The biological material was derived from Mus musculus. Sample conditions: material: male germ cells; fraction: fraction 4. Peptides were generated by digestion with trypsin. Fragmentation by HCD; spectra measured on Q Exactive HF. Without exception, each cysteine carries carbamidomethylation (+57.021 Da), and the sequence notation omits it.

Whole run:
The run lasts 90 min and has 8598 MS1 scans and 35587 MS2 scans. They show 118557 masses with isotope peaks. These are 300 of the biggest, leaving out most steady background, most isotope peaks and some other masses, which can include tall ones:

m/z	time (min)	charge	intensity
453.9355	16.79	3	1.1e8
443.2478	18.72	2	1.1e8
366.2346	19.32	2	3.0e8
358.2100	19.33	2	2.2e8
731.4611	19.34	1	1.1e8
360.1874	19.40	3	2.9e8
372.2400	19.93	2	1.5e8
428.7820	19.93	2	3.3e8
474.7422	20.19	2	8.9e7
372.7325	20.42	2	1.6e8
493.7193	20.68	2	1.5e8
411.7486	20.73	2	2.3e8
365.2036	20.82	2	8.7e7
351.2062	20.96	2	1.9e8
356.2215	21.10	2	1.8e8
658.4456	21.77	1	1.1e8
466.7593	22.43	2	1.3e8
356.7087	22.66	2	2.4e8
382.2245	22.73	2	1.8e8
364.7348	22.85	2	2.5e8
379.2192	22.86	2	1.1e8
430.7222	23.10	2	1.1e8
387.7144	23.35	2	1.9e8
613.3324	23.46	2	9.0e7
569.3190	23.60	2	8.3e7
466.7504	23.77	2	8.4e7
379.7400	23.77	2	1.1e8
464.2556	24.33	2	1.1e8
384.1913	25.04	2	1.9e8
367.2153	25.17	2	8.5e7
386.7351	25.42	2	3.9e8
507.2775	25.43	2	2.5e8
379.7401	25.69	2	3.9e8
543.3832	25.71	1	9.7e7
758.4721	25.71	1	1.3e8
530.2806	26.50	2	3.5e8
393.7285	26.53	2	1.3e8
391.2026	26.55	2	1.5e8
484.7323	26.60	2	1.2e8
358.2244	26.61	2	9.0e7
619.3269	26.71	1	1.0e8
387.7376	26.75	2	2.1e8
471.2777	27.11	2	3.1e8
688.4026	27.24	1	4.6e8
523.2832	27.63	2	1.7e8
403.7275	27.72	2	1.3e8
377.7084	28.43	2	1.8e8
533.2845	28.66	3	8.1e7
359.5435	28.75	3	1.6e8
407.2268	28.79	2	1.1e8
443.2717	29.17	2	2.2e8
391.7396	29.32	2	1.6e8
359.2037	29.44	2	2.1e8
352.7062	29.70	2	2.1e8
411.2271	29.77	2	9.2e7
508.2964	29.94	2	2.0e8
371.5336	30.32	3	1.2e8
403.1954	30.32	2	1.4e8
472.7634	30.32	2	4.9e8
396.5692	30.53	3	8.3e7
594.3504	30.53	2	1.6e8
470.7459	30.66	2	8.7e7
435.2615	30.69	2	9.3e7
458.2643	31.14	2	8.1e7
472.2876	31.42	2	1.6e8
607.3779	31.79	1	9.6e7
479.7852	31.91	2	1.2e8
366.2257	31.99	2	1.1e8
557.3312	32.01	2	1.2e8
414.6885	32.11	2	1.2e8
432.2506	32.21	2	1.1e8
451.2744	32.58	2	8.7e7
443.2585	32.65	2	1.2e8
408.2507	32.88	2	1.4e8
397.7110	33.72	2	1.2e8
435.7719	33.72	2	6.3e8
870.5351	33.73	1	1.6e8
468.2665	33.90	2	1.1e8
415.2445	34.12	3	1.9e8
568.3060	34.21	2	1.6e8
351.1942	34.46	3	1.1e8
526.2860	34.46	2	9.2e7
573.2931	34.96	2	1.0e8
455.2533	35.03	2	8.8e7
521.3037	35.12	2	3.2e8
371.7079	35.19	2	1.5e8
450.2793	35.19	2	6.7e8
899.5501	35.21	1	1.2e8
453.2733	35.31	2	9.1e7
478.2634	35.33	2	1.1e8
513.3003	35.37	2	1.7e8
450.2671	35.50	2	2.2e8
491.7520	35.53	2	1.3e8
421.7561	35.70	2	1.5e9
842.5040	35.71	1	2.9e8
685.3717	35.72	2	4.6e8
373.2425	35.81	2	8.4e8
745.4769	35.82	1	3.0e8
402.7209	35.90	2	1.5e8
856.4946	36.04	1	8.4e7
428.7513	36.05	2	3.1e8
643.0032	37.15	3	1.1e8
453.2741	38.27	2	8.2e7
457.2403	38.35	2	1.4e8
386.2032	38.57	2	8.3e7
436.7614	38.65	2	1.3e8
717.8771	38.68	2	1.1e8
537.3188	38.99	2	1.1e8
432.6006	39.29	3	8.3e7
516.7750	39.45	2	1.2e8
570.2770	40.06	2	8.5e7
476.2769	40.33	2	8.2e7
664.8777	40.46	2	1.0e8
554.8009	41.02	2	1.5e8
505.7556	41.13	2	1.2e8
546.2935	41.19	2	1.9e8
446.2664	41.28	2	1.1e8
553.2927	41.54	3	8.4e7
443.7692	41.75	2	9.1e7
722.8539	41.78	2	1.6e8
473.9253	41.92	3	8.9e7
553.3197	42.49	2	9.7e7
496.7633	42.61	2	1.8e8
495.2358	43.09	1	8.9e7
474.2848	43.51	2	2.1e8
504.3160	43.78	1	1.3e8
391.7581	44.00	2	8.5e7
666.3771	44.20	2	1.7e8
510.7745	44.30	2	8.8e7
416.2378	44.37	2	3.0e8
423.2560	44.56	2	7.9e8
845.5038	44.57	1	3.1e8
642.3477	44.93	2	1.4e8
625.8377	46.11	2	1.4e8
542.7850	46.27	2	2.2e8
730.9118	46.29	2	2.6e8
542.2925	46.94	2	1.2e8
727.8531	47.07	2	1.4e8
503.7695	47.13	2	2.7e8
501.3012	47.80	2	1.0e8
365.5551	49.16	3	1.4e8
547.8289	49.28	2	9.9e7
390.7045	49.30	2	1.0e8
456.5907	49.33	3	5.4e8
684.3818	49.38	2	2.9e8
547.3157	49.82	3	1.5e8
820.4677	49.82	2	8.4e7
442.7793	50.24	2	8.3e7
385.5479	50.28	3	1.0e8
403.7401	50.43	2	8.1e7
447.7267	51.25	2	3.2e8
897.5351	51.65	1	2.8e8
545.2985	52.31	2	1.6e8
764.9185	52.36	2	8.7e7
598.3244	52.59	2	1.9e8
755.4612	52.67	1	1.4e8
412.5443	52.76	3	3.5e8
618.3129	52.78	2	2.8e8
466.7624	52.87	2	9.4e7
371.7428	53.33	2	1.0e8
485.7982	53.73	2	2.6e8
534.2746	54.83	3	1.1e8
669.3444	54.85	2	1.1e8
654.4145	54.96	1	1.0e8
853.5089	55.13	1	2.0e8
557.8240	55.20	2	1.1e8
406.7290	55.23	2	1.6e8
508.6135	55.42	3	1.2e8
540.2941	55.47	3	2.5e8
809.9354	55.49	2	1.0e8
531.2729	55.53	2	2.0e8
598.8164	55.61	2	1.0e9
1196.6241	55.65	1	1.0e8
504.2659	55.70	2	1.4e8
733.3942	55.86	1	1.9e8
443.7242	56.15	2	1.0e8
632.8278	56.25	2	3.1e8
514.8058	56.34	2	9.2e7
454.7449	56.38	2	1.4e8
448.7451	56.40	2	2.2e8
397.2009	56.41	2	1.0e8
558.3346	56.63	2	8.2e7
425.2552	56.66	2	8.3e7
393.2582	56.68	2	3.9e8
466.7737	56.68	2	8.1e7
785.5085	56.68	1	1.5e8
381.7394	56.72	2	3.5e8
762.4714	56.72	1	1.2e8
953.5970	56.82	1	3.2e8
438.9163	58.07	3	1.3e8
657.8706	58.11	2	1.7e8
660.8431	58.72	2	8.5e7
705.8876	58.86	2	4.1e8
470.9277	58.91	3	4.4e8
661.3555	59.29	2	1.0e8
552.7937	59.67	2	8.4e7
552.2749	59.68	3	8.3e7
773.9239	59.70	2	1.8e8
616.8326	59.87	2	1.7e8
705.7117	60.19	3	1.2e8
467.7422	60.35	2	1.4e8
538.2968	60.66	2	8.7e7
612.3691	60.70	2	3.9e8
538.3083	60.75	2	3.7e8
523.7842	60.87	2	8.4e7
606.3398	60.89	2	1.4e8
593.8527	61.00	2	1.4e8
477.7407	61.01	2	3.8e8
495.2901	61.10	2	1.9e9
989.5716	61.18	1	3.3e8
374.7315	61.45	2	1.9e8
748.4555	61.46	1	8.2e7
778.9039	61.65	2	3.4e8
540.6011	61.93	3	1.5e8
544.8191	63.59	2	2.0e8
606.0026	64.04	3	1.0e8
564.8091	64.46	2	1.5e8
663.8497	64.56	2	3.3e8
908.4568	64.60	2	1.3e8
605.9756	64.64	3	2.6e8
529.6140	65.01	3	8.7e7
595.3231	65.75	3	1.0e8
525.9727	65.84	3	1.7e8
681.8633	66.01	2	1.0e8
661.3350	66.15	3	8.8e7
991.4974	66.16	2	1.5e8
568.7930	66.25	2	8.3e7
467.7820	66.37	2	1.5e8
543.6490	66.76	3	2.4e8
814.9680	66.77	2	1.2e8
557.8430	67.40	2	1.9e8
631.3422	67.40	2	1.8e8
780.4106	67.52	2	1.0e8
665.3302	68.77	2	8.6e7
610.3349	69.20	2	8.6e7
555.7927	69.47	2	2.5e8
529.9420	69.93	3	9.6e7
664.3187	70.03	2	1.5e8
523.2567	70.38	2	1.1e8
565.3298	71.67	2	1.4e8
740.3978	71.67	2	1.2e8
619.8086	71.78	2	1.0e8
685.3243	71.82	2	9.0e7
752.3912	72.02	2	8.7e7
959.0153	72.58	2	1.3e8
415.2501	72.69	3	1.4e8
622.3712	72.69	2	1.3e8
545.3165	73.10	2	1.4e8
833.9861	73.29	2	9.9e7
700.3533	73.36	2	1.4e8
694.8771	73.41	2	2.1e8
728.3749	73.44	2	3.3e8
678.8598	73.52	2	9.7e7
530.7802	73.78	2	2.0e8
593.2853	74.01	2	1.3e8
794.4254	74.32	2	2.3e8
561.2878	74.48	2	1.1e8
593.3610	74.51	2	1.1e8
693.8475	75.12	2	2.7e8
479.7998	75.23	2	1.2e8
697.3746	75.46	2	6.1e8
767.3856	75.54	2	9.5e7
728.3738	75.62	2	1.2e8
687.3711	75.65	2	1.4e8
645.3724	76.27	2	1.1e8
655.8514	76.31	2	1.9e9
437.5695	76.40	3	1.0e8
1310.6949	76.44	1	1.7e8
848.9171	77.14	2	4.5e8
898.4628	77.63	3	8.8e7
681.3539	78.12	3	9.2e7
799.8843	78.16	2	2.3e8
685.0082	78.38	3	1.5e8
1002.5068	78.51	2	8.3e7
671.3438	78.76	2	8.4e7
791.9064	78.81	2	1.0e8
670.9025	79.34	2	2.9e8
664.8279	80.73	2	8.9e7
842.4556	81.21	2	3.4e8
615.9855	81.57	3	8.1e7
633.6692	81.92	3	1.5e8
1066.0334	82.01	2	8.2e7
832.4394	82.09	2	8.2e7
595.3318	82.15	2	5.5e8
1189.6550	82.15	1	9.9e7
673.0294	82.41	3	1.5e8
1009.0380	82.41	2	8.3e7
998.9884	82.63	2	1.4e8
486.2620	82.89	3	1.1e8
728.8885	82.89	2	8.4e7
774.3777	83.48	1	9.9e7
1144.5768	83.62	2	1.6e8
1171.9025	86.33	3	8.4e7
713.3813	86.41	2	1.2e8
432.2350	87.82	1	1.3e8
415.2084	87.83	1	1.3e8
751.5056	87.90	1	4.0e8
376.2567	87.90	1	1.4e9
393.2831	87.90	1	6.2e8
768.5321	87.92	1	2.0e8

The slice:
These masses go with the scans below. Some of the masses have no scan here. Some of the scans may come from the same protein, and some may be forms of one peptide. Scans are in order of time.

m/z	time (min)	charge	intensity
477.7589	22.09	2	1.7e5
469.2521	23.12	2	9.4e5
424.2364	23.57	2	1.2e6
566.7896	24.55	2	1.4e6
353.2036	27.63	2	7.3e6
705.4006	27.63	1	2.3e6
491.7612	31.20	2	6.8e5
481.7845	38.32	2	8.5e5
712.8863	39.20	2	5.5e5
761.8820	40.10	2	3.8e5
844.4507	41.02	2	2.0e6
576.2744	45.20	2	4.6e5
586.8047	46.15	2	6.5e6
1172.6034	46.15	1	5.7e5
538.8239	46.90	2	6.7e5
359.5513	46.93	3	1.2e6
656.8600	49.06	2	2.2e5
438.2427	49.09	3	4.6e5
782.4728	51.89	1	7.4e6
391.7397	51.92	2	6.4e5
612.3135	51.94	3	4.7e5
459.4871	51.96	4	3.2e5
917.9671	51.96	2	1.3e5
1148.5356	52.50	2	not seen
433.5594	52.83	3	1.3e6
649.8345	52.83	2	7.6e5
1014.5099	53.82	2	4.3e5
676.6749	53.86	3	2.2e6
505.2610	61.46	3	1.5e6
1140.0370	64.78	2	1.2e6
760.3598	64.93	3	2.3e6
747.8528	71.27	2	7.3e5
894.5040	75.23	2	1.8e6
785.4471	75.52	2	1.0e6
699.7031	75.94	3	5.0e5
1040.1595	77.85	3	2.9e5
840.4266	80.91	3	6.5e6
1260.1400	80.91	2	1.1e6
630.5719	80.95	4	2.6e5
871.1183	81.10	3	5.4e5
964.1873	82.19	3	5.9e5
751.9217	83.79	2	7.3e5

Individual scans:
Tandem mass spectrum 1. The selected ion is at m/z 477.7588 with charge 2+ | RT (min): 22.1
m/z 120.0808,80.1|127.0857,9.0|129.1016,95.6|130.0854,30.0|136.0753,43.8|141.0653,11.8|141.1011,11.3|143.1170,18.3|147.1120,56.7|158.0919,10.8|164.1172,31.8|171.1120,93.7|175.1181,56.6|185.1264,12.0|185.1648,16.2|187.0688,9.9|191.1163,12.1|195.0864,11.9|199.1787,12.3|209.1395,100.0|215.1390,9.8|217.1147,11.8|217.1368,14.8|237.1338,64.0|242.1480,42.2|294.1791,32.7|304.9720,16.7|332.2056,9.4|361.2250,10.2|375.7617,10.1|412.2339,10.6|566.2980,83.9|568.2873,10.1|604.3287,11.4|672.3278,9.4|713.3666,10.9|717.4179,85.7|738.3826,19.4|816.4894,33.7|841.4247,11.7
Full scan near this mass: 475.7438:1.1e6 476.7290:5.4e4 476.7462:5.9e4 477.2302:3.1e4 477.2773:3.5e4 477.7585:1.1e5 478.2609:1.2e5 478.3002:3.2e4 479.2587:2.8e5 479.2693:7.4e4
Fragment matches:
120.0808,imm. F
129.1016,y1-H2O
130.0854,y1-NH3
143.1170,a2
147.1120,y1
171.1120,b2
242.1480,b3
412.2339,y3
566.2980,y5
713.3666,y6
841.4247,y8
Top hit: LGAFPGHQK
Assignment confidence: 99%

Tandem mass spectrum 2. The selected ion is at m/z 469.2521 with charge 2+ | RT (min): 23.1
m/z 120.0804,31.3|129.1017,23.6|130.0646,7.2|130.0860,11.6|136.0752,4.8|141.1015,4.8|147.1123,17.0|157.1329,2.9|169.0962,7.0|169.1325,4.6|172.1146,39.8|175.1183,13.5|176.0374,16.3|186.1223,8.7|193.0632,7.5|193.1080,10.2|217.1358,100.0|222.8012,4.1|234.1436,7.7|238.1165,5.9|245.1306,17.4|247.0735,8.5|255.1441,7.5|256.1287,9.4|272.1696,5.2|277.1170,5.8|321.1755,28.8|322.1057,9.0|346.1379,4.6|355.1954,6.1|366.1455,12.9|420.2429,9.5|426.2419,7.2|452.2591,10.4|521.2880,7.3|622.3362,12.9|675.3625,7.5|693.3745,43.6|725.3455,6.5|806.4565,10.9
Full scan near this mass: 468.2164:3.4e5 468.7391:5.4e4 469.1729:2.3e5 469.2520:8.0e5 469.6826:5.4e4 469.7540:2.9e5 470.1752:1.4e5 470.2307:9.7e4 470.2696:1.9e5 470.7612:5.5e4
Fragment matches:
129.1017,y1-H2O
130.0860,y1-NH3
147.1123,y1
217.1358,a2
234.1436,y2
245.1306,b2
321.1755,y3
420.2429,y4
521.2880,y5
622.3362,y6
675.3625,y7-H2O
693.3745,y7
806.4565,y8
Top hit: MLATTVSSK
Assignment confidence: 99%

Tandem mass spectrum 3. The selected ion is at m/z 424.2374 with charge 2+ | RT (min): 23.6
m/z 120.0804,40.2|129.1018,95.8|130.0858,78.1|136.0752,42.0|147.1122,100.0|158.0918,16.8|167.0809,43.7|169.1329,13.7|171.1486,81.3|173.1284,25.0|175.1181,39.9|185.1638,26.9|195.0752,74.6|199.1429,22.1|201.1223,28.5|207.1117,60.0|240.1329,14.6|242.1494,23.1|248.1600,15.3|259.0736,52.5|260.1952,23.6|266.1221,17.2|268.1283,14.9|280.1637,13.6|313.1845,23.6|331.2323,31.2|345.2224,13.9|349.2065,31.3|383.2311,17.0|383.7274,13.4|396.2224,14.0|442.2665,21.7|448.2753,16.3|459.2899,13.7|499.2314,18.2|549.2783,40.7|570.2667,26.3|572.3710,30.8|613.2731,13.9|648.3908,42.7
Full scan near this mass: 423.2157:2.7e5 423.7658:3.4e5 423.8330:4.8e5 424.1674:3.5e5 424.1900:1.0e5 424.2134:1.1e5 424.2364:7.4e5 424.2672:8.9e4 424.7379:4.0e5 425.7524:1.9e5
Fragment matches:
129.1018,y1-H2O
130.0858,y1-NH3
147.1122,y1
259.0736,b2-NH3
260.1952,y2
313.1845,int LQA
331.2323,y3
442.2665,y4-NH3
459.2899,y4
499.2314,b4-H2O
570.2667,b5-H2O
572.3710,y5
Top hit: QM(ox)LQALK
Assignment confidence: 99%

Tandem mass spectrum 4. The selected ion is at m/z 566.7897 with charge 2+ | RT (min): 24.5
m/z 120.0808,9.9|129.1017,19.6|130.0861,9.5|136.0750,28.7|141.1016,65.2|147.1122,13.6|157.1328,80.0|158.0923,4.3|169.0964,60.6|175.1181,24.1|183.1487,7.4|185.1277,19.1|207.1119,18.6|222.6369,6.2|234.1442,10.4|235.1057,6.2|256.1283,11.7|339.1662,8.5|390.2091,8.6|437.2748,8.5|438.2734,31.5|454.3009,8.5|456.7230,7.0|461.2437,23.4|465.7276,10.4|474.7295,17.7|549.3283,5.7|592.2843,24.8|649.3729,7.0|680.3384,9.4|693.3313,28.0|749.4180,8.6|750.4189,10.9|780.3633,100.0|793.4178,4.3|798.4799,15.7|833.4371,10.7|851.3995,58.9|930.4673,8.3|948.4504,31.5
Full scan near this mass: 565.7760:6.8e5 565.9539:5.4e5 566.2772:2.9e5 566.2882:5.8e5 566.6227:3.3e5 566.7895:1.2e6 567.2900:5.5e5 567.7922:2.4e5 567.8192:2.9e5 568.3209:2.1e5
Fragment matches:
141.1016,int AP-CO
157.1328,a2
158.0923,y1-NH3
169.0964,int AP
175.1181,y1
185.1277,b2
256.1283,int PAS
390.2091,y3
461.2437,y4
465.7276,y9-H2O²⁺
474.7295,y9²⁺
592.2843,y5
693.3313,y6
780.3633,y7
851.3995,y8
948.4504,y9
Top hit: LAPASTMASQR
Assignment confidence: 99%

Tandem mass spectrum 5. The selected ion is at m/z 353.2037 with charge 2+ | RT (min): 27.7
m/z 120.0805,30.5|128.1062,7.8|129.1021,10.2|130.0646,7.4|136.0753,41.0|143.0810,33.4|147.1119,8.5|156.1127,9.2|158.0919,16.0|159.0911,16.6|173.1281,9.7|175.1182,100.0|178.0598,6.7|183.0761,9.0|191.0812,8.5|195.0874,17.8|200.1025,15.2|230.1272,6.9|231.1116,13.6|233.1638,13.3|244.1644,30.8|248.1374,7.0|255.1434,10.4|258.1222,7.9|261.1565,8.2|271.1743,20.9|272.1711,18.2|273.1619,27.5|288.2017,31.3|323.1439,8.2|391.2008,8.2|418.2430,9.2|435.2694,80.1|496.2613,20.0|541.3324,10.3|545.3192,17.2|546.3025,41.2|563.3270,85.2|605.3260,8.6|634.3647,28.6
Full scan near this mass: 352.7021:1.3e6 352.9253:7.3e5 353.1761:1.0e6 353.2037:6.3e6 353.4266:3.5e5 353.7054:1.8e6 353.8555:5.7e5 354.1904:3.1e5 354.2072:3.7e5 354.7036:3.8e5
Fragment matches:
120.0805,imm. F
143.0810,b2
158.0919,y1-NH3
175.1182,y1
200.1025,b3
233.1638,int LF-CO
261.1565,int LF
418.2430,y3-NH3
435.2694,y3
546.3025,y5-NH3
563.3270,y5
634.3647,y6
Top hit: AAGALFR
Assignment confidence: 90%
Also possible: AAGAFLR (confidence 5%)
These differ by one swap of neighbours.

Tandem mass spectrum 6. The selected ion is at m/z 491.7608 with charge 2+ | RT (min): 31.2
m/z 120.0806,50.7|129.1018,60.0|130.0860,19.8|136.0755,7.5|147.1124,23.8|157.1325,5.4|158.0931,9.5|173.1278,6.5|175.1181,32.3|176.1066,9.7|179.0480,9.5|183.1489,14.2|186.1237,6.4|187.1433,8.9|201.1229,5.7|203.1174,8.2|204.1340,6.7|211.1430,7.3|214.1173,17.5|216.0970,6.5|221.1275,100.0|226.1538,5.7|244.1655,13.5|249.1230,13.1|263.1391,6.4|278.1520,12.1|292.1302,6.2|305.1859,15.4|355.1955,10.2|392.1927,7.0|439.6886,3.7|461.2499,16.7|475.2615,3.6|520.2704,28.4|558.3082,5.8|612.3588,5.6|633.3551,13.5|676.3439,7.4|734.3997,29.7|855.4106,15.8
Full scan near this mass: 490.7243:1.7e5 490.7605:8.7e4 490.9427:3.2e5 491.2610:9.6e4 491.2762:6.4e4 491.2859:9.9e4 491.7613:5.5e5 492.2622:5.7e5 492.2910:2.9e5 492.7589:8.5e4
Fragment matches:
120.0806,imm. F
129.1018,y1-H2O
130.0860,y1-NH3
147.1124,y1
173.1278,int IS-CO
186.1237,y2-H2O
201.1229,int IS
204.1340,y2
216.0970,int SQ
221.1275,a2
249.1230,b2
520.2704,y5
633.3551,y6
734.3997,y7
Top hit: TFTISQTGK
Assignment confidence: 99%

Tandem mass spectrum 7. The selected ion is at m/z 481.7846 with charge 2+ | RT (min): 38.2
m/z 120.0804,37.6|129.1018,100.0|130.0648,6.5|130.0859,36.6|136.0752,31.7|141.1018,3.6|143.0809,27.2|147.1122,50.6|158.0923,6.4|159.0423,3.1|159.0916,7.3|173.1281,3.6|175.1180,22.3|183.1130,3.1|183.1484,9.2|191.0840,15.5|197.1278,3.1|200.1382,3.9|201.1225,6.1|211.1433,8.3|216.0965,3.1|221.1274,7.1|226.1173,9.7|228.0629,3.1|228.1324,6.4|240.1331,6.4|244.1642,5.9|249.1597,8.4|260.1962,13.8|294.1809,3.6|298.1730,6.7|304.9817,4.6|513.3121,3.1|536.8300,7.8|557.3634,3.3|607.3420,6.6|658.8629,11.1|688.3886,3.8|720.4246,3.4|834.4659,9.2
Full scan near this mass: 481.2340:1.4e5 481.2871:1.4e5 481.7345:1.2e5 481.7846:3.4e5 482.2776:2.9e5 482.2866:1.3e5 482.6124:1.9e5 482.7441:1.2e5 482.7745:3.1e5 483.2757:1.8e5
Fragment matches:
120.0804,imm. F
129.1018,y1-H2O
130.0859,y1-NH3
147.1122,y1
226.1173,b2-NH3
260.1962,y2
607.3420,y5
720.4246,y6
834.4659,y7
Top hit: KNIEFALK
Assignment confidence: 99%

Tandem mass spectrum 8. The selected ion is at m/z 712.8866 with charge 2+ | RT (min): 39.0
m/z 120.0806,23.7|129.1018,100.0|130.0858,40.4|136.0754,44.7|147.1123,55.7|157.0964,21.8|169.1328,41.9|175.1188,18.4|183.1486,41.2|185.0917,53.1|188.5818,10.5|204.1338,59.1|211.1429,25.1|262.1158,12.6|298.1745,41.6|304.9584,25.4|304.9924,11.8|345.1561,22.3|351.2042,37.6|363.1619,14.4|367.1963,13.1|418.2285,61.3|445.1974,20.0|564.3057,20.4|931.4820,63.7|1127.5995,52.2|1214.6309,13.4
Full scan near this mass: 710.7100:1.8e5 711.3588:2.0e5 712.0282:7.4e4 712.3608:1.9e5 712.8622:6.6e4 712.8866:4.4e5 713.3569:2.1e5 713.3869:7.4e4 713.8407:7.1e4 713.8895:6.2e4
Fragment matches:
129.1018,y1-H2O
130.0858,y1-NH3
147.1123,y1
157.0964,int PS-CO
183.1486,a2
185.0917,int PS
211.1429,b2
298.1745,b3
418.2285,y4
564.3057,y11²⁺
931.4820,y9
1127.5995,y11
1214.6309,y12
Top hit: LPSPVTQVNAPSSK
Assignment confidence: 90%

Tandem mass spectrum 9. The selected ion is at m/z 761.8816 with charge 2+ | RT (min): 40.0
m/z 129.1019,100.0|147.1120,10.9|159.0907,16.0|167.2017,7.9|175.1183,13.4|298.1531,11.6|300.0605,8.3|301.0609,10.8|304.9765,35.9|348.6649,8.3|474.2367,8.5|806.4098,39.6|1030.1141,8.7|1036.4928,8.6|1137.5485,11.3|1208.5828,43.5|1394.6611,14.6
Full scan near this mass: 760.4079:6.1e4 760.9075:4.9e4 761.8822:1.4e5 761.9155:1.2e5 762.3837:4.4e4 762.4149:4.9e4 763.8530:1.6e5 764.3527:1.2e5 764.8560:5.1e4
Fragment matches:
159.0907,imm. W
175.1183,y1
298.1531,b2-NH3
806.4098,y7
1036.4928,y9
1137.5485,y10
1208.5828,y11
1394.6611,y12
Top hit: KWATTEPQFTASR
Assignment confidence: 99%

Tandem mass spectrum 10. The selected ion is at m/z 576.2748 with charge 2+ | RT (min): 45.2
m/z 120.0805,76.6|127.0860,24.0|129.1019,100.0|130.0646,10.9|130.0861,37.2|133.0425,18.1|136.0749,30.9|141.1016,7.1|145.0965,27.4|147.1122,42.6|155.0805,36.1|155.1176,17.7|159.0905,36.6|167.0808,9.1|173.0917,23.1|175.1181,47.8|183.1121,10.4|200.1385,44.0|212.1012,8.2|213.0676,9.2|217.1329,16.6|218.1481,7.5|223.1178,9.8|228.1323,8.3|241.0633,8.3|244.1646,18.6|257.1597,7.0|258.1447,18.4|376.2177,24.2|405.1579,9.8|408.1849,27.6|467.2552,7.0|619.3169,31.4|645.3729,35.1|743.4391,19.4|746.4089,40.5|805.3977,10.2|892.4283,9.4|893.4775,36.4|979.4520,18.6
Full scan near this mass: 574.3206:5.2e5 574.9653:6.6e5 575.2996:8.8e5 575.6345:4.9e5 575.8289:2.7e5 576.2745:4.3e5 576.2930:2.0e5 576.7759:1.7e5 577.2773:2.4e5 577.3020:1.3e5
Fragment matches:
129.1019,y1-H2O
130.0861,y1-NH3
145.0965,a2
147.1122,y1
155.0805,b2-H2O
159.0905,imm. W
173.0917,b2
257.1597,y2-H2O
258.1447,y2-NH3
376.2177,y3
619.3169,y5
805.3977,y6
892.4283,y7
979.4520,y8
Top hit: ATSSWGWTQK
Assignment confidence: 99%

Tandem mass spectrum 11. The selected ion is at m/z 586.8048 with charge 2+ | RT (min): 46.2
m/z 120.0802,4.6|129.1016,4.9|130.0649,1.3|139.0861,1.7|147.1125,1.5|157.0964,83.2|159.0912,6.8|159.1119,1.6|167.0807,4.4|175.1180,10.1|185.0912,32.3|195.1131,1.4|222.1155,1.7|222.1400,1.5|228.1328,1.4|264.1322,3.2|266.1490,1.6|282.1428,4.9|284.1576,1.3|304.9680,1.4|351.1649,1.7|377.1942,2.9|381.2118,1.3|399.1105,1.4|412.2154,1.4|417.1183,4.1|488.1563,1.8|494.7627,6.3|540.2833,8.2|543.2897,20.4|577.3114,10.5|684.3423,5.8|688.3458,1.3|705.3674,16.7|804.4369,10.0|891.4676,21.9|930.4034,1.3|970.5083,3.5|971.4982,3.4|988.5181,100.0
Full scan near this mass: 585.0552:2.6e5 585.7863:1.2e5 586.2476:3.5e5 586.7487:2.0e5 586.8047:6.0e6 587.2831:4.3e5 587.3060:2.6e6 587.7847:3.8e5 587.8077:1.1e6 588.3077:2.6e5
Fragment matches:
157.0964,a2
167.0807,b2-H2O
175.1180,y1
185.0912,b2
195.1131,int PP
228.1328,int VQ
264.1322,b3-H2O
266.1490,int PSV-H2O
282.1428,b3
284.1576,int PSV
351.1649,b4-H2O
377.1942,y3
381.2118,int PPSV
412.2154,int PSVQ
494.7627,y9²⁺
543.2897,y10²⁺
577.3114,y5
688.3458,y6-NH3
705.3674,y6
804.4369,y7
891.4676,y8
970.5083,y9-H2O
971.4982,y9-NH3
988.5181,y9
Top hit: SPPSVQSLAMR
Assignment confidence: 99%

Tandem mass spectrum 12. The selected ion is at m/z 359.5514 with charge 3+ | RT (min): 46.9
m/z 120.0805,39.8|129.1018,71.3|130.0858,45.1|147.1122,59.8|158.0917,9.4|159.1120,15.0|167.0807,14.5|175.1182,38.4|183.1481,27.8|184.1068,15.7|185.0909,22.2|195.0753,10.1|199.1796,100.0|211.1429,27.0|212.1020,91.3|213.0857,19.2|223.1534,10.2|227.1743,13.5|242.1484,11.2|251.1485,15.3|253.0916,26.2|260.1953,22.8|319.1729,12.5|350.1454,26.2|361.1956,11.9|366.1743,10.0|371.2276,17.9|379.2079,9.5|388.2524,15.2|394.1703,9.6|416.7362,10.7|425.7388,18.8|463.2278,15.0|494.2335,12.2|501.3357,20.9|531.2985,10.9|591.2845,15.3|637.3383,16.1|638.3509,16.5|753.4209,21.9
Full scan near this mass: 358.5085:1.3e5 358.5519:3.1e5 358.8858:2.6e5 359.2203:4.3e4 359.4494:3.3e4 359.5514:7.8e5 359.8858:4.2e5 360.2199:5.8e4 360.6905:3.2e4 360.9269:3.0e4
Fragment matches:
129.1018,y1-H2O
130.0858,y1-NH3
147.1122,y1
199.1796,a2
227.1743,b2
260.1953,y2
350.1454,int PDH
366.1743,int DHL
371.2276,y3-NH3
379.2079,int HLQ
388.2524,y3
416.7362,y7-H2O²⁺
425.7388,y7²⁺
463.2278,int LPDH
494.2335,int DHLQ
501.3357,y4
591.2845,int PDHLQ
753.4209,y6
Top hit: LLPDHLQLK
Assignment confidence: 99%

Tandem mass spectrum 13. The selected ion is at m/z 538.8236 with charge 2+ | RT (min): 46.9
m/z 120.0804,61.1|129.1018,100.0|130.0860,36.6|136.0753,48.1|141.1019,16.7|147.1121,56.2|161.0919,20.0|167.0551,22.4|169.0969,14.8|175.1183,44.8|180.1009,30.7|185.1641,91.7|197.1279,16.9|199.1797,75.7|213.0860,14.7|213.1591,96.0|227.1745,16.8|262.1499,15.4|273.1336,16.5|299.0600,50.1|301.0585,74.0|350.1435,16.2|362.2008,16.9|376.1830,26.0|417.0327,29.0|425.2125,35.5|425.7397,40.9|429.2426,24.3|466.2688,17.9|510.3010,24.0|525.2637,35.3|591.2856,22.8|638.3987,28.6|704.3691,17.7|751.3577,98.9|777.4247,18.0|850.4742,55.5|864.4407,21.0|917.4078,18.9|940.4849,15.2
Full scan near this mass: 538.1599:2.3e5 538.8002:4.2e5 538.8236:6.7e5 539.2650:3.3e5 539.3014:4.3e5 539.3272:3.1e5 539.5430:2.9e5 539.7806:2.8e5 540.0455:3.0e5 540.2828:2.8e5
Same neutral mass as scan 12, at another charge and at about the same time. The peaks in common include that scan's b2, y1 and y7²⁺.
Fragment matches:
129.1018,y1-H2O
130.0860,y1-NH3
147.1121,y1
199.1797,a2
227.1745,b2
350.1435,int PDH
425.7397,y7²⁺
591.2856,int PDHLQ
638.3987,y5
704.3691,int PDHLQL
850.4742,y7
Top hit: LLPDHLQLK
Assignment confidence: 90%

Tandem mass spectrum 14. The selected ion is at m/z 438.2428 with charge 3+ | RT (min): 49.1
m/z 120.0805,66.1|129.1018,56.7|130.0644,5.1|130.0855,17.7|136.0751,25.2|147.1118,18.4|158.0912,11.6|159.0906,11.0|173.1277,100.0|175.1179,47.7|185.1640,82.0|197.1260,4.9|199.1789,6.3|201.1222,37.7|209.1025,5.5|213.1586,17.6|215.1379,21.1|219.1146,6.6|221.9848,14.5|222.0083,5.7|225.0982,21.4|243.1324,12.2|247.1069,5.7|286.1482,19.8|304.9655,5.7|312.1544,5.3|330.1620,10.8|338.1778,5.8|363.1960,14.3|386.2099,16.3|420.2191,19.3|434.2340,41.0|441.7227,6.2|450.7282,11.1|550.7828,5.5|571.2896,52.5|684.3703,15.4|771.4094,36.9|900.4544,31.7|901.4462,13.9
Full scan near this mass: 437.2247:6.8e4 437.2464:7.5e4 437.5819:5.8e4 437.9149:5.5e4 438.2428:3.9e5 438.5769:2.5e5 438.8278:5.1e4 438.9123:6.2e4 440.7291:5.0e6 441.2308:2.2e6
Fragment matches:
158.0912,y1-NH3
173.1277,int LS-CO
175.1179,y1
185.1640,a2
201.1222,int LS
209.1025,int HA
213.1586,b2
215.1379,int LE-CO
243.1324,int LE
286.1482,y5²⁺
312.1544,int SLE-H2O
330.1620,int SLE
338.1778,int SLH
363.1960,y3
386.2099,y7²⁺
434.2340,y4
441.7227,y8-H2O²⁺
450.7282,y8²⁺
550.7828,y10²⁺
571.2896,y5
684.3703,y6
771.4094,y7
900.4544,y8
Top hit: VLSLESLHASTR
Assignment confidence: 99%

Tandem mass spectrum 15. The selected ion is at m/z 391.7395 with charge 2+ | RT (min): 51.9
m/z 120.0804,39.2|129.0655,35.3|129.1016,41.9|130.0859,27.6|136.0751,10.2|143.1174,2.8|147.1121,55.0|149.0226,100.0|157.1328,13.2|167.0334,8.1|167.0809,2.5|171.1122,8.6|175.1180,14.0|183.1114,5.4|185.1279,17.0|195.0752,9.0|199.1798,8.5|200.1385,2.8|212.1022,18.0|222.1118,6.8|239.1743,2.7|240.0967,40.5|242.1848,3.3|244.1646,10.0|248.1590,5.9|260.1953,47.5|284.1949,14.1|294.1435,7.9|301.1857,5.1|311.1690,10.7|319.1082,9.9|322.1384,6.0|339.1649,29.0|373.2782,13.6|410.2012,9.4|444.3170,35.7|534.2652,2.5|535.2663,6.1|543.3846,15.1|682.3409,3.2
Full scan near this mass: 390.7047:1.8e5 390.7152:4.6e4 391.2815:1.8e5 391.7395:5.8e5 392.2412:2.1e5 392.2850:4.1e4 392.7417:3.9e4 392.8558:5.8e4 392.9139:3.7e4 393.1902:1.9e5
Fragment matches:
129.1016,y1-H2O
130.0859,y1-NH3
143.1174,int VA-CO
147.1121,y1
157.1328,int AL-CO
171.1122,int VA
185.1279,int AL
212.1022,a2
240.0967,b2
242.1848,y2-H2O
260.1953,y2
284.1949,int VAL
311.1690,a3
322.1384,b3-NH3
339.1649,b3
373.2782,y3
410.2012,b4
444.3170,y4
543.3846,y5
Top hit: (pyro)-QQVALLK
Assignment confidence: 99%

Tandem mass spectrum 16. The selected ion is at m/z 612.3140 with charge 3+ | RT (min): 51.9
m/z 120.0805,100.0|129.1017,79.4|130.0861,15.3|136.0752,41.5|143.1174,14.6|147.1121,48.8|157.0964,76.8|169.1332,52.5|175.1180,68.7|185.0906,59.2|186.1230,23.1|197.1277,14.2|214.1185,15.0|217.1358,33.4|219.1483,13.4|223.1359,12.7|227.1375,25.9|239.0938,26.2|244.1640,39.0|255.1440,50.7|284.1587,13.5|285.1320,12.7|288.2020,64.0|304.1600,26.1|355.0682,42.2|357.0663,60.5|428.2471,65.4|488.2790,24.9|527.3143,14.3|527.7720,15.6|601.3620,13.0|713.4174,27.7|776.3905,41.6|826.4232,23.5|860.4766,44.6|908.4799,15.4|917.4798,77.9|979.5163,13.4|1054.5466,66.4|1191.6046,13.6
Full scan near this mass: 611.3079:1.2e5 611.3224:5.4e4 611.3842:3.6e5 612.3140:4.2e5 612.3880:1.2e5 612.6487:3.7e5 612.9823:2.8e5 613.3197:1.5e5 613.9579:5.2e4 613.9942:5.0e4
Fragment matches:
120.0805,imm. F
157.0964,a2
169.1332,int PV-CO
175.1180,y1
185.0906,b2
186.1230,int VN-CO
197.1277,int PV
214.1185,int VN
284.1587,b3
285.1320,int FH
288.2020,y2
488.2790,y4
527.7720,y9²⁺
601.3620,y5
776.3905,y13²⁺
917.4798,y8
1054.5466,y9
1191.6046,y10
Top hit: SPVNVFHHGCVIAEIR
Assignment confidence: 99%

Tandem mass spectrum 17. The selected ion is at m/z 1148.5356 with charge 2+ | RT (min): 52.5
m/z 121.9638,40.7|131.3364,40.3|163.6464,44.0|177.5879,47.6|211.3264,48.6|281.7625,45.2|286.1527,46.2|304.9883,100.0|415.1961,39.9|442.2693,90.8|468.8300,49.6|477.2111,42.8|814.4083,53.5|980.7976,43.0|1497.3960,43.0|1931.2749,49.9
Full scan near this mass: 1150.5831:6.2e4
Fragment matches: no assignments
Top hit: no confident match

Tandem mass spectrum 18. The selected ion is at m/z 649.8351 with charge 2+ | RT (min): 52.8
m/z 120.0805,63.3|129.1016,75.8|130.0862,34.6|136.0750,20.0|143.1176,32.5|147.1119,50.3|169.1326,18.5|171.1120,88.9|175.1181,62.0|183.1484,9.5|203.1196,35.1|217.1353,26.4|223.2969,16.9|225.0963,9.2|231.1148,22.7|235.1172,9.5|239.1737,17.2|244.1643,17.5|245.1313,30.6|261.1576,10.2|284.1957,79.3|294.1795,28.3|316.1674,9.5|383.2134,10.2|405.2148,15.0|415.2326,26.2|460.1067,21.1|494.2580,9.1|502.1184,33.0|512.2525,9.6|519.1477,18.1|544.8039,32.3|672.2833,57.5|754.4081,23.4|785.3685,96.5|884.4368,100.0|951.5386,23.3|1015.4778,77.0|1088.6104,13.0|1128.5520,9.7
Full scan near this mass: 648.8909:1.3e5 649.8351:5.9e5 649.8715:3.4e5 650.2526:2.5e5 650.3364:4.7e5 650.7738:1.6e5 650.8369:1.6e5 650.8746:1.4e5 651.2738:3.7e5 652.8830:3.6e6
Fragment matches:
143.1176,a2
171.1120,b2
175.1181,y1
203.1196,int MV-CO
217.1353,int LM-CO
231.1148,int MV
245.1313,int LM
284.1957,b3
316.1674,int ALM
383.2134,y3
415.2326,b4
512.2525,y4
672.2833,y5
785.3685,y6
884.4368,y7
1015.4778,y8
1128.5520,y9
Top hit: VALMVLCEAHR
Assignment confidence: 99%

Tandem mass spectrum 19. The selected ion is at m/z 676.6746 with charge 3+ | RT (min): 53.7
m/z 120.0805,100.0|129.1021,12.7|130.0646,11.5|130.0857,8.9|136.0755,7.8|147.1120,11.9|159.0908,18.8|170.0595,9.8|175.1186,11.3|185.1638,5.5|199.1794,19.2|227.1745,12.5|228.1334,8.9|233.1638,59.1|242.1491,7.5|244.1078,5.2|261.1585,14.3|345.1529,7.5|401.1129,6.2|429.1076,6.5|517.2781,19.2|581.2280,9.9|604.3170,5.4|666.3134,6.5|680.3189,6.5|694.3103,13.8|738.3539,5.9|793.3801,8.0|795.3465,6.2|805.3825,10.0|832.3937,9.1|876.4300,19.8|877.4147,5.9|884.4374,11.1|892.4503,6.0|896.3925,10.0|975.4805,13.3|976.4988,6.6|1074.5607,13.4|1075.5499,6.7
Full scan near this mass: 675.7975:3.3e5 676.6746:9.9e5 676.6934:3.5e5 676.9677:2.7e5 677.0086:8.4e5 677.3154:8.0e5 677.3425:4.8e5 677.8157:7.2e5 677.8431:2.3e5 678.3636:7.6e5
Fragment matches:
120.0805,imm. F
129.1021,y1-H2O
130.0857,y1-NH3
147.1120,y1
233.1638,a2
261.1585,b2
517.2781,y4
604.3170,y5
805.3825,y7
876.4300,y8
884.4374,y17²⁺
975.4805,y9
1074.5607,y10
Top hit: FLGPSDSHIVVASNSPCLK
Assignment confidence: 90%

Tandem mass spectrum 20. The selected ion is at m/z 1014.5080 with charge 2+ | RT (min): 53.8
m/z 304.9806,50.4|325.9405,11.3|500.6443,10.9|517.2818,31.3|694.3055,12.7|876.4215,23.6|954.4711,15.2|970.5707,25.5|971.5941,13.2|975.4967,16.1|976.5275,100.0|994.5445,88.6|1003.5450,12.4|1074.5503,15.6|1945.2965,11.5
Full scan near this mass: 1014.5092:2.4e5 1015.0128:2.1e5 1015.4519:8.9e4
The same neutral mass as scan 19, at another charge and at about the same time. Shared peaks include that scan's y4, y8 and y9.
Fragment matches:
517.2818,y4
876.4215,y8
954.4711,b9
975.4967,y9
Top hit: FLGPSDSHIVVASNSPCLK
Assignment confidence: 60%

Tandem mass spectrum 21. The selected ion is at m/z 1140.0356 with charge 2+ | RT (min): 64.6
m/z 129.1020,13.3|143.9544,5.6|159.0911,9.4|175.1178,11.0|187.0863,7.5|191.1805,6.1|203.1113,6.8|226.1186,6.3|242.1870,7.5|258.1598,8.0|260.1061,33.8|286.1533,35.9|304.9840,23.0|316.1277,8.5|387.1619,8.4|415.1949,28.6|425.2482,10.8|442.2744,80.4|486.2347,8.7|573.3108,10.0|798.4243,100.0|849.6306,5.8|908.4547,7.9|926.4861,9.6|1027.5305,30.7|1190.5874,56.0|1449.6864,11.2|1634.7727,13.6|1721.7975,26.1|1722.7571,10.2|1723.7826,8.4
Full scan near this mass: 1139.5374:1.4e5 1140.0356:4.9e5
Fragment matches:
159.0911,imm. W
175.1178,y1
226.1186,int QP
258.1598,a2
260.1061,int CV
286.1533,b2
316.1277,int WE
387.1619,int WEA
415.1949,b3
425.2482,y4-NH3
442.2744,y4
486.2347,b4
573.3108,y5
798.4243,y7
926.4861,y8
1027.5305,y9
1190.5874,y10
1449.6864,y12
1634.7727,y14
1721.7975,y15
Top hit: VWEAASGQCVYTQPQMPGLR with an M+1 precursor
Assignment confidence: 99%

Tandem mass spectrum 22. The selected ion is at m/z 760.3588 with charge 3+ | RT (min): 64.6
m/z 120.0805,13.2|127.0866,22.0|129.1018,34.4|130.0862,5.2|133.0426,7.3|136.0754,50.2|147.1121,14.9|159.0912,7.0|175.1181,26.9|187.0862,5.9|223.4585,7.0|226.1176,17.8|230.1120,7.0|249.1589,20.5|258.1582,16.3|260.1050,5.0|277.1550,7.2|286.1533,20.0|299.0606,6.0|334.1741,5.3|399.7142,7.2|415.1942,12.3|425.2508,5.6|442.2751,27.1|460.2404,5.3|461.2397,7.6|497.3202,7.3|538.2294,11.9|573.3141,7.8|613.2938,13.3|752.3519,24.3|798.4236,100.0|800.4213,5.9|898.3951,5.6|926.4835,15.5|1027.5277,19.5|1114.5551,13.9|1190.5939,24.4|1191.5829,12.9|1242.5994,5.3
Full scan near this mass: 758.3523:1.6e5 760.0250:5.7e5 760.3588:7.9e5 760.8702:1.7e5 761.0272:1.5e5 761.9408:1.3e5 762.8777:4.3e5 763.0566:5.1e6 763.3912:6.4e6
Fragment matches:
133.0426,imm. C(cam)
136.0754,imm. Y
159.0912,imm. W
175.1181,y1
226.1176,int QP
230.1120,int TQ
258.1582,a2
260.1050,int CV
286.1533,b2
399.7142,y7²⁺
415.1942,b3
425.2508,y4-NH3
442.2751,y4
573.3141,y5
798.4236,y7
926.4835,y8
1027.5277,y9
1190.5939,y10
Top hit: VWEAASGQCVYTQPQMPGLR with an M+1 precursor
Assignment confidence: 90%

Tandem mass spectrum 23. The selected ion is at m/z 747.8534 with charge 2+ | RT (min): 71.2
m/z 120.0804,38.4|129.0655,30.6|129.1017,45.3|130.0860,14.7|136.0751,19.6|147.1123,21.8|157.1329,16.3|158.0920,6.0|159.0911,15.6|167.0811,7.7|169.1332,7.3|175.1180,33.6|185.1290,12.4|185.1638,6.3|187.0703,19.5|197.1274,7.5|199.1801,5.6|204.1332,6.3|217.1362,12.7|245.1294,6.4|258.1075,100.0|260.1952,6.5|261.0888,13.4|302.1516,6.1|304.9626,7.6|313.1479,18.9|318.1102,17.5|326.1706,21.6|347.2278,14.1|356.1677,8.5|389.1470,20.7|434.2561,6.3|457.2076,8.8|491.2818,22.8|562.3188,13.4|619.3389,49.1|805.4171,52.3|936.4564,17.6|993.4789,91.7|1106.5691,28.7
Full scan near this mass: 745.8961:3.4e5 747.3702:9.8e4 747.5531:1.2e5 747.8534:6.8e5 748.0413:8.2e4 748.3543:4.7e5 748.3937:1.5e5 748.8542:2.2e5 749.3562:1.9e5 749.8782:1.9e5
Fragment matches:
129.0655,b2
129.1017,y1-H2O
130.0860,y1-NH3
147.1123,y1
159.0911,imm. W
187.0703,int GE
217.1362,int ML-CO
245.1294,int ML
258.1075,b3
260.1952,y2
261.0888,int EM
302.1516,int MLG
318.1102,int GEM
347.2278,y3
389.1470,b4
434.2561,y4
491.2818,y5
562.3188,y6
619.3389,y7
805.4171,y8
936.4564,y9
993.4789,y10
1106.5691,y11
Top hit: AGEMLGMWGAGSSLK
Assignment confidence: 99%

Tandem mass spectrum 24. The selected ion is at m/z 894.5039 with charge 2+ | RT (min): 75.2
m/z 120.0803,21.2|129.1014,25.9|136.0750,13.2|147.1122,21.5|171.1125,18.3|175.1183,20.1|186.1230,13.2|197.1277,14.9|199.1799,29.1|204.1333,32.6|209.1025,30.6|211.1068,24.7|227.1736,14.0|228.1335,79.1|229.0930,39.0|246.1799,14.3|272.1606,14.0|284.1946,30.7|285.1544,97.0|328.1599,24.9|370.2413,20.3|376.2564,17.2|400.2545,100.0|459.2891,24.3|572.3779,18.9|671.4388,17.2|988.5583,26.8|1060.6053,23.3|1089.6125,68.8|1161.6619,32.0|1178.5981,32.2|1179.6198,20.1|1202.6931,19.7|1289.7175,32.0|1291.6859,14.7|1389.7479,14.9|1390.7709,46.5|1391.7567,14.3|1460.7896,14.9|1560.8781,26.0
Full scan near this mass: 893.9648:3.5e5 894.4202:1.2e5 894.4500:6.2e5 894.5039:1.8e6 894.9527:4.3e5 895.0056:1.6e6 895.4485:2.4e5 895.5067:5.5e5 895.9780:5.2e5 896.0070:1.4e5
Fragment matches:
129.1014,y1-H2O
147.1122,y1
171.1125,int GL
211.1068,b2-NH3
228.1335,b2
246.1799,y2
272.1606,int GLT
285.1544,b3
459.2891,y4
572.3779,y5
671.4388,y6
988.5583,y9
1089.6125,y10
1202.6931,y11
1289.7175,y12
1390.7709,y13
1560.8781,y15
Top hit: VQGLTSITTTDVINVVK
Assignment confidence: 99%

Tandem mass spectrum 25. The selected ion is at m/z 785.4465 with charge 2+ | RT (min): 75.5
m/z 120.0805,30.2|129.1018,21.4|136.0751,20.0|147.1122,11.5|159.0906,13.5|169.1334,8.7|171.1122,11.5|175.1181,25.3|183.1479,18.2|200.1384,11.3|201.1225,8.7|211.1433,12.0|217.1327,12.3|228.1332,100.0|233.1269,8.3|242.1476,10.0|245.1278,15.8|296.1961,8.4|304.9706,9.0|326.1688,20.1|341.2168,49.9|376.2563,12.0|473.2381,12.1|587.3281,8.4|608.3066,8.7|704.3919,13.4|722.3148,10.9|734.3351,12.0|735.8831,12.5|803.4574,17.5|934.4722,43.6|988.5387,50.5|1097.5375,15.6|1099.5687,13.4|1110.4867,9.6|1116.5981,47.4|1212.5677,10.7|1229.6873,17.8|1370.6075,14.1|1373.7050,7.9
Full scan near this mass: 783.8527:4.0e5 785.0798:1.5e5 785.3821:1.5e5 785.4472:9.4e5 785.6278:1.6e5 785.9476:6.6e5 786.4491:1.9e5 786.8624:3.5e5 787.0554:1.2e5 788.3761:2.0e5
Fragment matches:
175.1181,y1
200.1384,a2
201.1225,int LS
228.1332,b2
242.1476,int LQ
341.2168,b3
704.3919,y6
803.4574,y7
988.5387,y9
1099.5687,y10-NH3
1116.5981,y10
1229.6873,y11
Top hit: LNLLQGQVSELSLR
Assignment confidence: 99%

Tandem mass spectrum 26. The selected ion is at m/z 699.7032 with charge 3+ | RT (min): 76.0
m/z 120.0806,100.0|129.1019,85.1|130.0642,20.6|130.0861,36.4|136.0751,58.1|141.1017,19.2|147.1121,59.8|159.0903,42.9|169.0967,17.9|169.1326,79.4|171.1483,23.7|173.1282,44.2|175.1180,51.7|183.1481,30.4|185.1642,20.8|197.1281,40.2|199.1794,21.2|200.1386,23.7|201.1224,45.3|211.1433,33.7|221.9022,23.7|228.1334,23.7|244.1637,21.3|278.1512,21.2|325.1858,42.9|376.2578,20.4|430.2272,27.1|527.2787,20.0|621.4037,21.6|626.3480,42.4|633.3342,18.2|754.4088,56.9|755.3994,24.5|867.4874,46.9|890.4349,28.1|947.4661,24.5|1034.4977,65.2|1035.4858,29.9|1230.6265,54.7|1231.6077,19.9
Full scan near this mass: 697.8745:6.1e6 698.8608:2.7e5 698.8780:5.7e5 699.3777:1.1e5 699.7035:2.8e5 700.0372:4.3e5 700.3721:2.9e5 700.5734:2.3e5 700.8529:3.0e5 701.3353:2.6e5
Fragment matches:
129.1019,y1-H2O
130.0861,y1-NH3
147.1121,y1
278.1512,y2
325.1858,int PVQ
430.2272,b4
527.2787,b5
626.3480,b6
754.4088,b7
867.4874,b8
890.4349,y8
947.4661,y9
1034.4977,y10
1230.6265,y12
Top hit: KETAPVQLPVSGPELAAMMK
Assignment confidence: 99%

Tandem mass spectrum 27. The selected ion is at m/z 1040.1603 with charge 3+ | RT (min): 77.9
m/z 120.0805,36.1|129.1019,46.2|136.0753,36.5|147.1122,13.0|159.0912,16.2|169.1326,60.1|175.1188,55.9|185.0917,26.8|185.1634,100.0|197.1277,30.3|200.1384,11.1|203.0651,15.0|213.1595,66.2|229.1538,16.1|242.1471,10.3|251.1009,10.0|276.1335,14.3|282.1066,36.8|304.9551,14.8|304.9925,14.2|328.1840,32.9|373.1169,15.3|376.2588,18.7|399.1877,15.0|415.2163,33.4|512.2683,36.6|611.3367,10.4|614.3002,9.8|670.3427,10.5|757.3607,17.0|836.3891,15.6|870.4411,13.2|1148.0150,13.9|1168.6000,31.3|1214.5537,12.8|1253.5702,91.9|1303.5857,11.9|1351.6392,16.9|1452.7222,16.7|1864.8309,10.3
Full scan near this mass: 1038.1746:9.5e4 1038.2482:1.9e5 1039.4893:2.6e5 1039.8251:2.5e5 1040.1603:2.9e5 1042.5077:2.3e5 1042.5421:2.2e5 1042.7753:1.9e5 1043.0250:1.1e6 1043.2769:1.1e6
Fragment matches:
120.0805,imm. F
136.0753,imm. Y
169.1326,int PV-CO
175.1188,y1
185.0917,int SP
185.1634,a2
197.1277,int PV
203.0651,int DS
213.1595,b2
328.1840,b3
373.1169,int PDC
399.1877,int DSPV
415.2163,b4
512.2683,b5
611.3367,b6
757.3607,y6
870.4411,y7
1168.6000,y10
1253.5702,y21²⁺
1351.6392,y23²⁺
1452.7222,y12
1864.8309,y15
Top hit: VLDSPVPDCLGVHCDFHQGLLSFYNAR with an M+2 precursor
Assignment confidence: 90%

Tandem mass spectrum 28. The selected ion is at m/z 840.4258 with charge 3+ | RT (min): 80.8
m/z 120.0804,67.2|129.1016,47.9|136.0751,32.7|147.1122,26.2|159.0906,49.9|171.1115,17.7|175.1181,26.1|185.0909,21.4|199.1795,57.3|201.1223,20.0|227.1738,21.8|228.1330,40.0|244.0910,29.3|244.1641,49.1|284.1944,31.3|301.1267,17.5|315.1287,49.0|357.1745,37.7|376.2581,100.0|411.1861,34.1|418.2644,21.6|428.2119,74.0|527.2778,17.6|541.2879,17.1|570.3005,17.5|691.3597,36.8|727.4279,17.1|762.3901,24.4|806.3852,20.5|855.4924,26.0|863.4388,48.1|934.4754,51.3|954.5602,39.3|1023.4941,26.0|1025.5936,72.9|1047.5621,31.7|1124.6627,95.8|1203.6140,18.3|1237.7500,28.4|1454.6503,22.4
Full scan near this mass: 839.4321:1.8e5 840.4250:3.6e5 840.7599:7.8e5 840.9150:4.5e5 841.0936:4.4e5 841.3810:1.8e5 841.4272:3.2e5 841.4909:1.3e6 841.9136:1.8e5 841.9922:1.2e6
Fragment matches:
120.0804,imm. F
129.1016,y1-H2O
147.1122,y1
159.0906,imm. W
171.1115,b2
201.1223,y4-NH3²⁺
244.0910,int ADG
284.1944,int VLA
418.2644,y4
570.3005,b5
691.3597,y7
762.3901,y8
863.4388,y9
934.4754,y10
1047.5621,y11
Top hit: GLWNVQFSPTDQVLATASADGTIK
Assignment confidence: 90%

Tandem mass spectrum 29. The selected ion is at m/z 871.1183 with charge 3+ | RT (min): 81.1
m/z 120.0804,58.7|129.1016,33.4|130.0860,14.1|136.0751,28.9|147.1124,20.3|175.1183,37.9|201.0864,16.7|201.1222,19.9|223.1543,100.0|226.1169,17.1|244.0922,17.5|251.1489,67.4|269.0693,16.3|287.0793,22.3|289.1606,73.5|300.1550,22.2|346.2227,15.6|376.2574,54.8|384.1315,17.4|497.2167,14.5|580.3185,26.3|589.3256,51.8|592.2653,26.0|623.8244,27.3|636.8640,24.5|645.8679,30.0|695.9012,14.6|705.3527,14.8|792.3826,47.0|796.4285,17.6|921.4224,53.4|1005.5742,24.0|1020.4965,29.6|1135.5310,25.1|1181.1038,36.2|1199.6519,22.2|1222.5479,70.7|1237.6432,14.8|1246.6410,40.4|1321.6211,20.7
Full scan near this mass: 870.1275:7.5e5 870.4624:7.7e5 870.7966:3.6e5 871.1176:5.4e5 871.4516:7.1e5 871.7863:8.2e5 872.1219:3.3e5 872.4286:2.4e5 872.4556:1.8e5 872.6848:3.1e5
Fragment matches:
175.1183,y1
201.1222,int SL
223.1543,a2
251.1489,b2
289.1606,y2
346.2227,b3-H2O
580.3185,b10-H2O²⁺
589.3256,b10²⁺
592.2653,y5
636.8640,b11-H2O²⁺
645.8679,b11²⁺
705.3527,y6
792.3826,y7
796.4285,b14²⁺
921.4224,y8
1020.4965,y9
1181.1038,y21²⁺
1222.5479,y11
1237.6432,y22²⁺
1321.6211,y12
Top hit: HILLRPTMQSLVSDVESITSDNR
Assignment confidence: 99%

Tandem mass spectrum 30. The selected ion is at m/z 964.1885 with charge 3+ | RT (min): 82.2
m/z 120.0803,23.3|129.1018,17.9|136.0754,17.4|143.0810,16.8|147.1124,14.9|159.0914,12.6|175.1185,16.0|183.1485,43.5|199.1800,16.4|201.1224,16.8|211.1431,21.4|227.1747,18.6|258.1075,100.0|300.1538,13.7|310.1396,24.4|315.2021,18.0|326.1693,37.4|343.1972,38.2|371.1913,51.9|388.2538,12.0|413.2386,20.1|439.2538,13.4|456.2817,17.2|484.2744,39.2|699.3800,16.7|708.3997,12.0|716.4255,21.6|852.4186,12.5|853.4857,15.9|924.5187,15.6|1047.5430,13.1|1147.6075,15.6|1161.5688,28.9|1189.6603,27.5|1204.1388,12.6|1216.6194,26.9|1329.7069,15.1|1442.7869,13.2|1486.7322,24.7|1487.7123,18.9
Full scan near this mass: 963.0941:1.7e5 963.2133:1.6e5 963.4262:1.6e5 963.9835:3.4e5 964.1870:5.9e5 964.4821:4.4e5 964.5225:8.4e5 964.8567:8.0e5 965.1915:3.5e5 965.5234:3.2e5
Fragment matches:
129.1018,y1-H2O
136.0754,imm. Y
143.0810,b2
147.1124,y1
199.1800,int LL-CO
201.1224,int TV
227.1747,int LL
258.1075,b3
300.1538,int ADL
315.2021,y5²⁺
343.1972,a4
371.1913,b4
388.2538,y3
413.2386,int ADLL
456.2817,a5
484.2744,b5
716.4255,y6
853.4857,y7
924.5187,y8
1047.5430,y18²⁺
1147.6075,y20²⁺
1204.1388,y21²⁺
1216.6194,y10
1329.7069,y11
1442.7869,y12
Top hit: AADLLLTVTADHNLLLYEAHSLQLQK
Assignment confidence: 99%

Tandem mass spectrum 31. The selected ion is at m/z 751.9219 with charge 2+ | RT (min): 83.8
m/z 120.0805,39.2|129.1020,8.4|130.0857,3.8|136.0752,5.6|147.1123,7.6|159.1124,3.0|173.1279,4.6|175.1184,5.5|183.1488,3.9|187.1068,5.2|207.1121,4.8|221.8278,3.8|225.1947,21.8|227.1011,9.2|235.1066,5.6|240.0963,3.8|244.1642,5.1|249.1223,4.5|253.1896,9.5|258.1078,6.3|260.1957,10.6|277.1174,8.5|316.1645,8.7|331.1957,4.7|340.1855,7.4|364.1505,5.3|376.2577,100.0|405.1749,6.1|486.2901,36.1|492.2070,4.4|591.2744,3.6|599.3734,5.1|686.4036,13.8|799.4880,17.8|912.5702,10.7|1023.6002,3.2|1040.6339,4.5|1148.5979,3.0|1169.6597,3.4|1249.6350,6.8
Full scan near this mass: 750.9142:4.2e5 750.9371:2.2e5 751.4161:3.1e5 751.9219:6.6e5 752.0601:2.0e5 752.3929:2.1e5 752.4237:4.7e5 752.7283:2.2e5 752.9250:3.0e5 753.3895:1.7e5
Fragment matches:
120.0805,imm. F
129.1020,y1-H2O
130.0857,y1-NH3
147.1123,y1
159.1124,a2
187.1068,b2
207.1121,int SF-CO
227.1011,int PE
235.1066,int SF
240.0963,int EQ-H2O
249.1223,int FE-CO
258.1078,int EQ
260.1957,y2
277.1174,int FE
316.1645,b3-H2O
340.1855,int LPE
364.1505,int SFE
405.1749,int FEQ
486.2901,y4
492.2070,int SFEQ
591.2744,b5
599.3734,y5
686.4036,y6
799.4880,y7
912.5702,y8
1023.6002,y9-NH3
1040.6339,y9
Top hit: VSFEQILSLPELK
Assignment confidence: 99%

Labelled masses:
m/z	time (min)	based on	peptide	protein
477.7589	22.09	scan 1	LGAFPGHQK	Vps13b
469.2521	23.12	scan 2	MLATTVSSK	Pgm2l1
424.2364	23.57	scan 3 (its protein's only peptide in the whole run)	QM(ox)LQALK	Fsd1 (rests on one peptide)
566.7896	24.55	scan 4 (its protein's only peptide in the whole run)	LAPASTMASQR	Ncoa5 (rests on one peptide)
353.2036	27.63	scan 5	AAGALFR	Vps13b
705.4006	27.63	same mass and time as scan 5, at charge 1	AAGALFR	Vps13b
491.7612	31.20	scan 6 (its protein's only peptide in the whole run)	TFTISQTGK	Rfwd3 (rests on one peptide)
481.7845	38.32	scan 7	KNIEFALK	Herc2
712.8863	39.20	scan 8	LPSPVTQVNAPSSK	Mrnip
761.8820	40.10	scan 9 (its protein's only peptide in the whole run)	KWATTEPQFTASR	Nsun4 (rests on one peptide)
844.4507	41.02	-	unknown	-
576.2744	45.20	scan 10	ATSSWGWTQK	Pms1
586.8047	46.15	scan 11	SPPSVQSLAMR	Ehmt2
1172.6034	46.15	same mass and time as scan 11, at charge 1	SPPSVQSLAMR	Ehmt2
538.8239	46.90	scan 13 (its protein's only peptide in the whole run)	LLPDHLQLK	Herpud2 (rests on one peptide)
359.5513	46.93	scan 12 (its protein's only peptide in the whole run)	LLPDHLQLK	Herpud2 (rests on one peptide)
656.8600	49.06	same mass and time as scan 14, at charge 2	VLSLESLHASTR	Vps13b
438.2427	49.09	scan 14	VLSLESLHASTR	Vps13b
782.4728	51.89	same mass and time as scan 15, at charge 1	(pyro)-QQVALLK	Aimp1
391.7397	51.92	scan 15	(pyro)-QQVALLK	Aimp1
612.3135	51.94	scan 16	SPVNVFHHGCVIAEIR	Predicted gene, 61617 (A0ABA7IXC7)
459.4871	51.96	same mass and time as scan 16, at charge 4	SPVNVFHHGCVIAEIR	Predicted gene, 61617 (A0ABA7IXC7)
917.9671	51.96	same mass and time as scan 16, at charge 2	SPVNVFHHGCVIAEIR	Predicted gene, 61617 (A0ABA7IXC7)
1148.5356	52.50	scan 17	unknown	-
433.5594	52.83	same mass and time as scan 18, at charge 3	VALMVLCEAHR	Ehmt2
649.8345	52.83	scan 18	VALMVLCEAHR	Ehmt2
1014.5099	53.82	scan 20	FLGPSDSHIVVASNSPCLK (uncertain)	Tbl3, if the peptide is right
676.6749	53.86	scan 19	FLGPSDSHIVVASNSPCLK	Tbl3
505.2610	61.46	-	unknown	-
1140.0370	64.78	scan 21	VWEAASGQCVYTQPQMPGLR with an M+1 precursor	Tbl3
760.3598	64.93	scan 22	VWEAASGQCVYTQPQMPGLR with an M+1 precursor	Tbl3
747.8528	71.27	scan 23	AGEMLGMWGAGSSLK	Ciz1
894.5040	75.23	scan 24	VQGLTSITTTDVINVVK	Predicted gene, 61617 (A0ABA7IXC7)
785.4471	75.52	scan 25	LNLLQGQVSELSLR	Mrnip
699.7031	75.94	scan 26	KETAPVQLPVSGPELAAMMK	Herc2
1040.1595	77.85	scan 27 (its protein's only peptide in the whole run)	VLDSPVPDCLGVHCDFHQGLLSFYNAR with an M+2 precursor	Fsd1 (rests on one peptide)
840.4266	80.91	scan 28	GLWNVQFSPTDQVLATASADGTIK	Tbl3
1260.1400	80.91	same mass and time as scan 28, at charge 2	GLWNVQFSPTDQVLATASADGTIK	Tbl3
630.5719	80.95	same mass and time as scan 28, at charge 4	GLWNVQFSPTDQVLATASADGTIK	Tbl3
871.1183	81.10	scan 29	HILLRPTMQSLVSDVESITSDNR	Predicted gene, 61617 (A0ABA7IXC7)
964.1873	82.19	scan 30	AADLLLTVTADHNLLLYEAHSLQLQK	Tbl3
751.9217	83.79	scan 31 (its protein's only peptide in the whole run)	VSFEQILSLPELK	Cib1 (rests on one peptide)

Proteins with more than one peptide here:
- Scans 1, 5 and 14: 3 peptides of Intermembrane lipid transfer protein VPS13B (Vps13b, Q80TY5). These scans cover residues 1889-1900, 3051-3059 and 3612-3618 of its 3993 residues.
- Scans 3 and 27: 2 peptides of Fibronectin type III and SPRY domain-containing protein 1 (Fsd1, Q7TPM6). These scans cover residues 154-160 and 413-439 of its 496 residues.
- Scans 7 and 26: 2 peptides of E3 ubiquitin-protein ligase HERC2 (Herc2, Q4U2R1). These scans cover residues 1850-1869 and 2474-2481 of its 4836 residues.
- Scans 8 and 25: 2 peptides of MRN complex-interacting protein (Mrnip, Q9D1F5). These scans cover residues 59-72 and 208-221 of its 335 residues.
- Scans 11 and 18: 2 peptides of Histone-lysine N-methyltransferase EHMT2 (Ehmt2, Q9Z148). These scans cover residues 193-203 and 528-538 of its 1263 residues.
- Scans 16, 24 and 29: 3 peptides of Predicted gene, 61617 (Gm61617, A0ABA7IXC7). These scans cover residues 131-146, 199-221 and 631-647 of its 885 residues.
- Scans 19, 21, 22, 28 and 30: 4 peptides of Transducin beta-like protein 3 (Tbl3, Q8C4J7). These scans cover residues 273-292, 303-328, 342-360 and 523-546 of its 801 residues. Scan 20 may belong here too.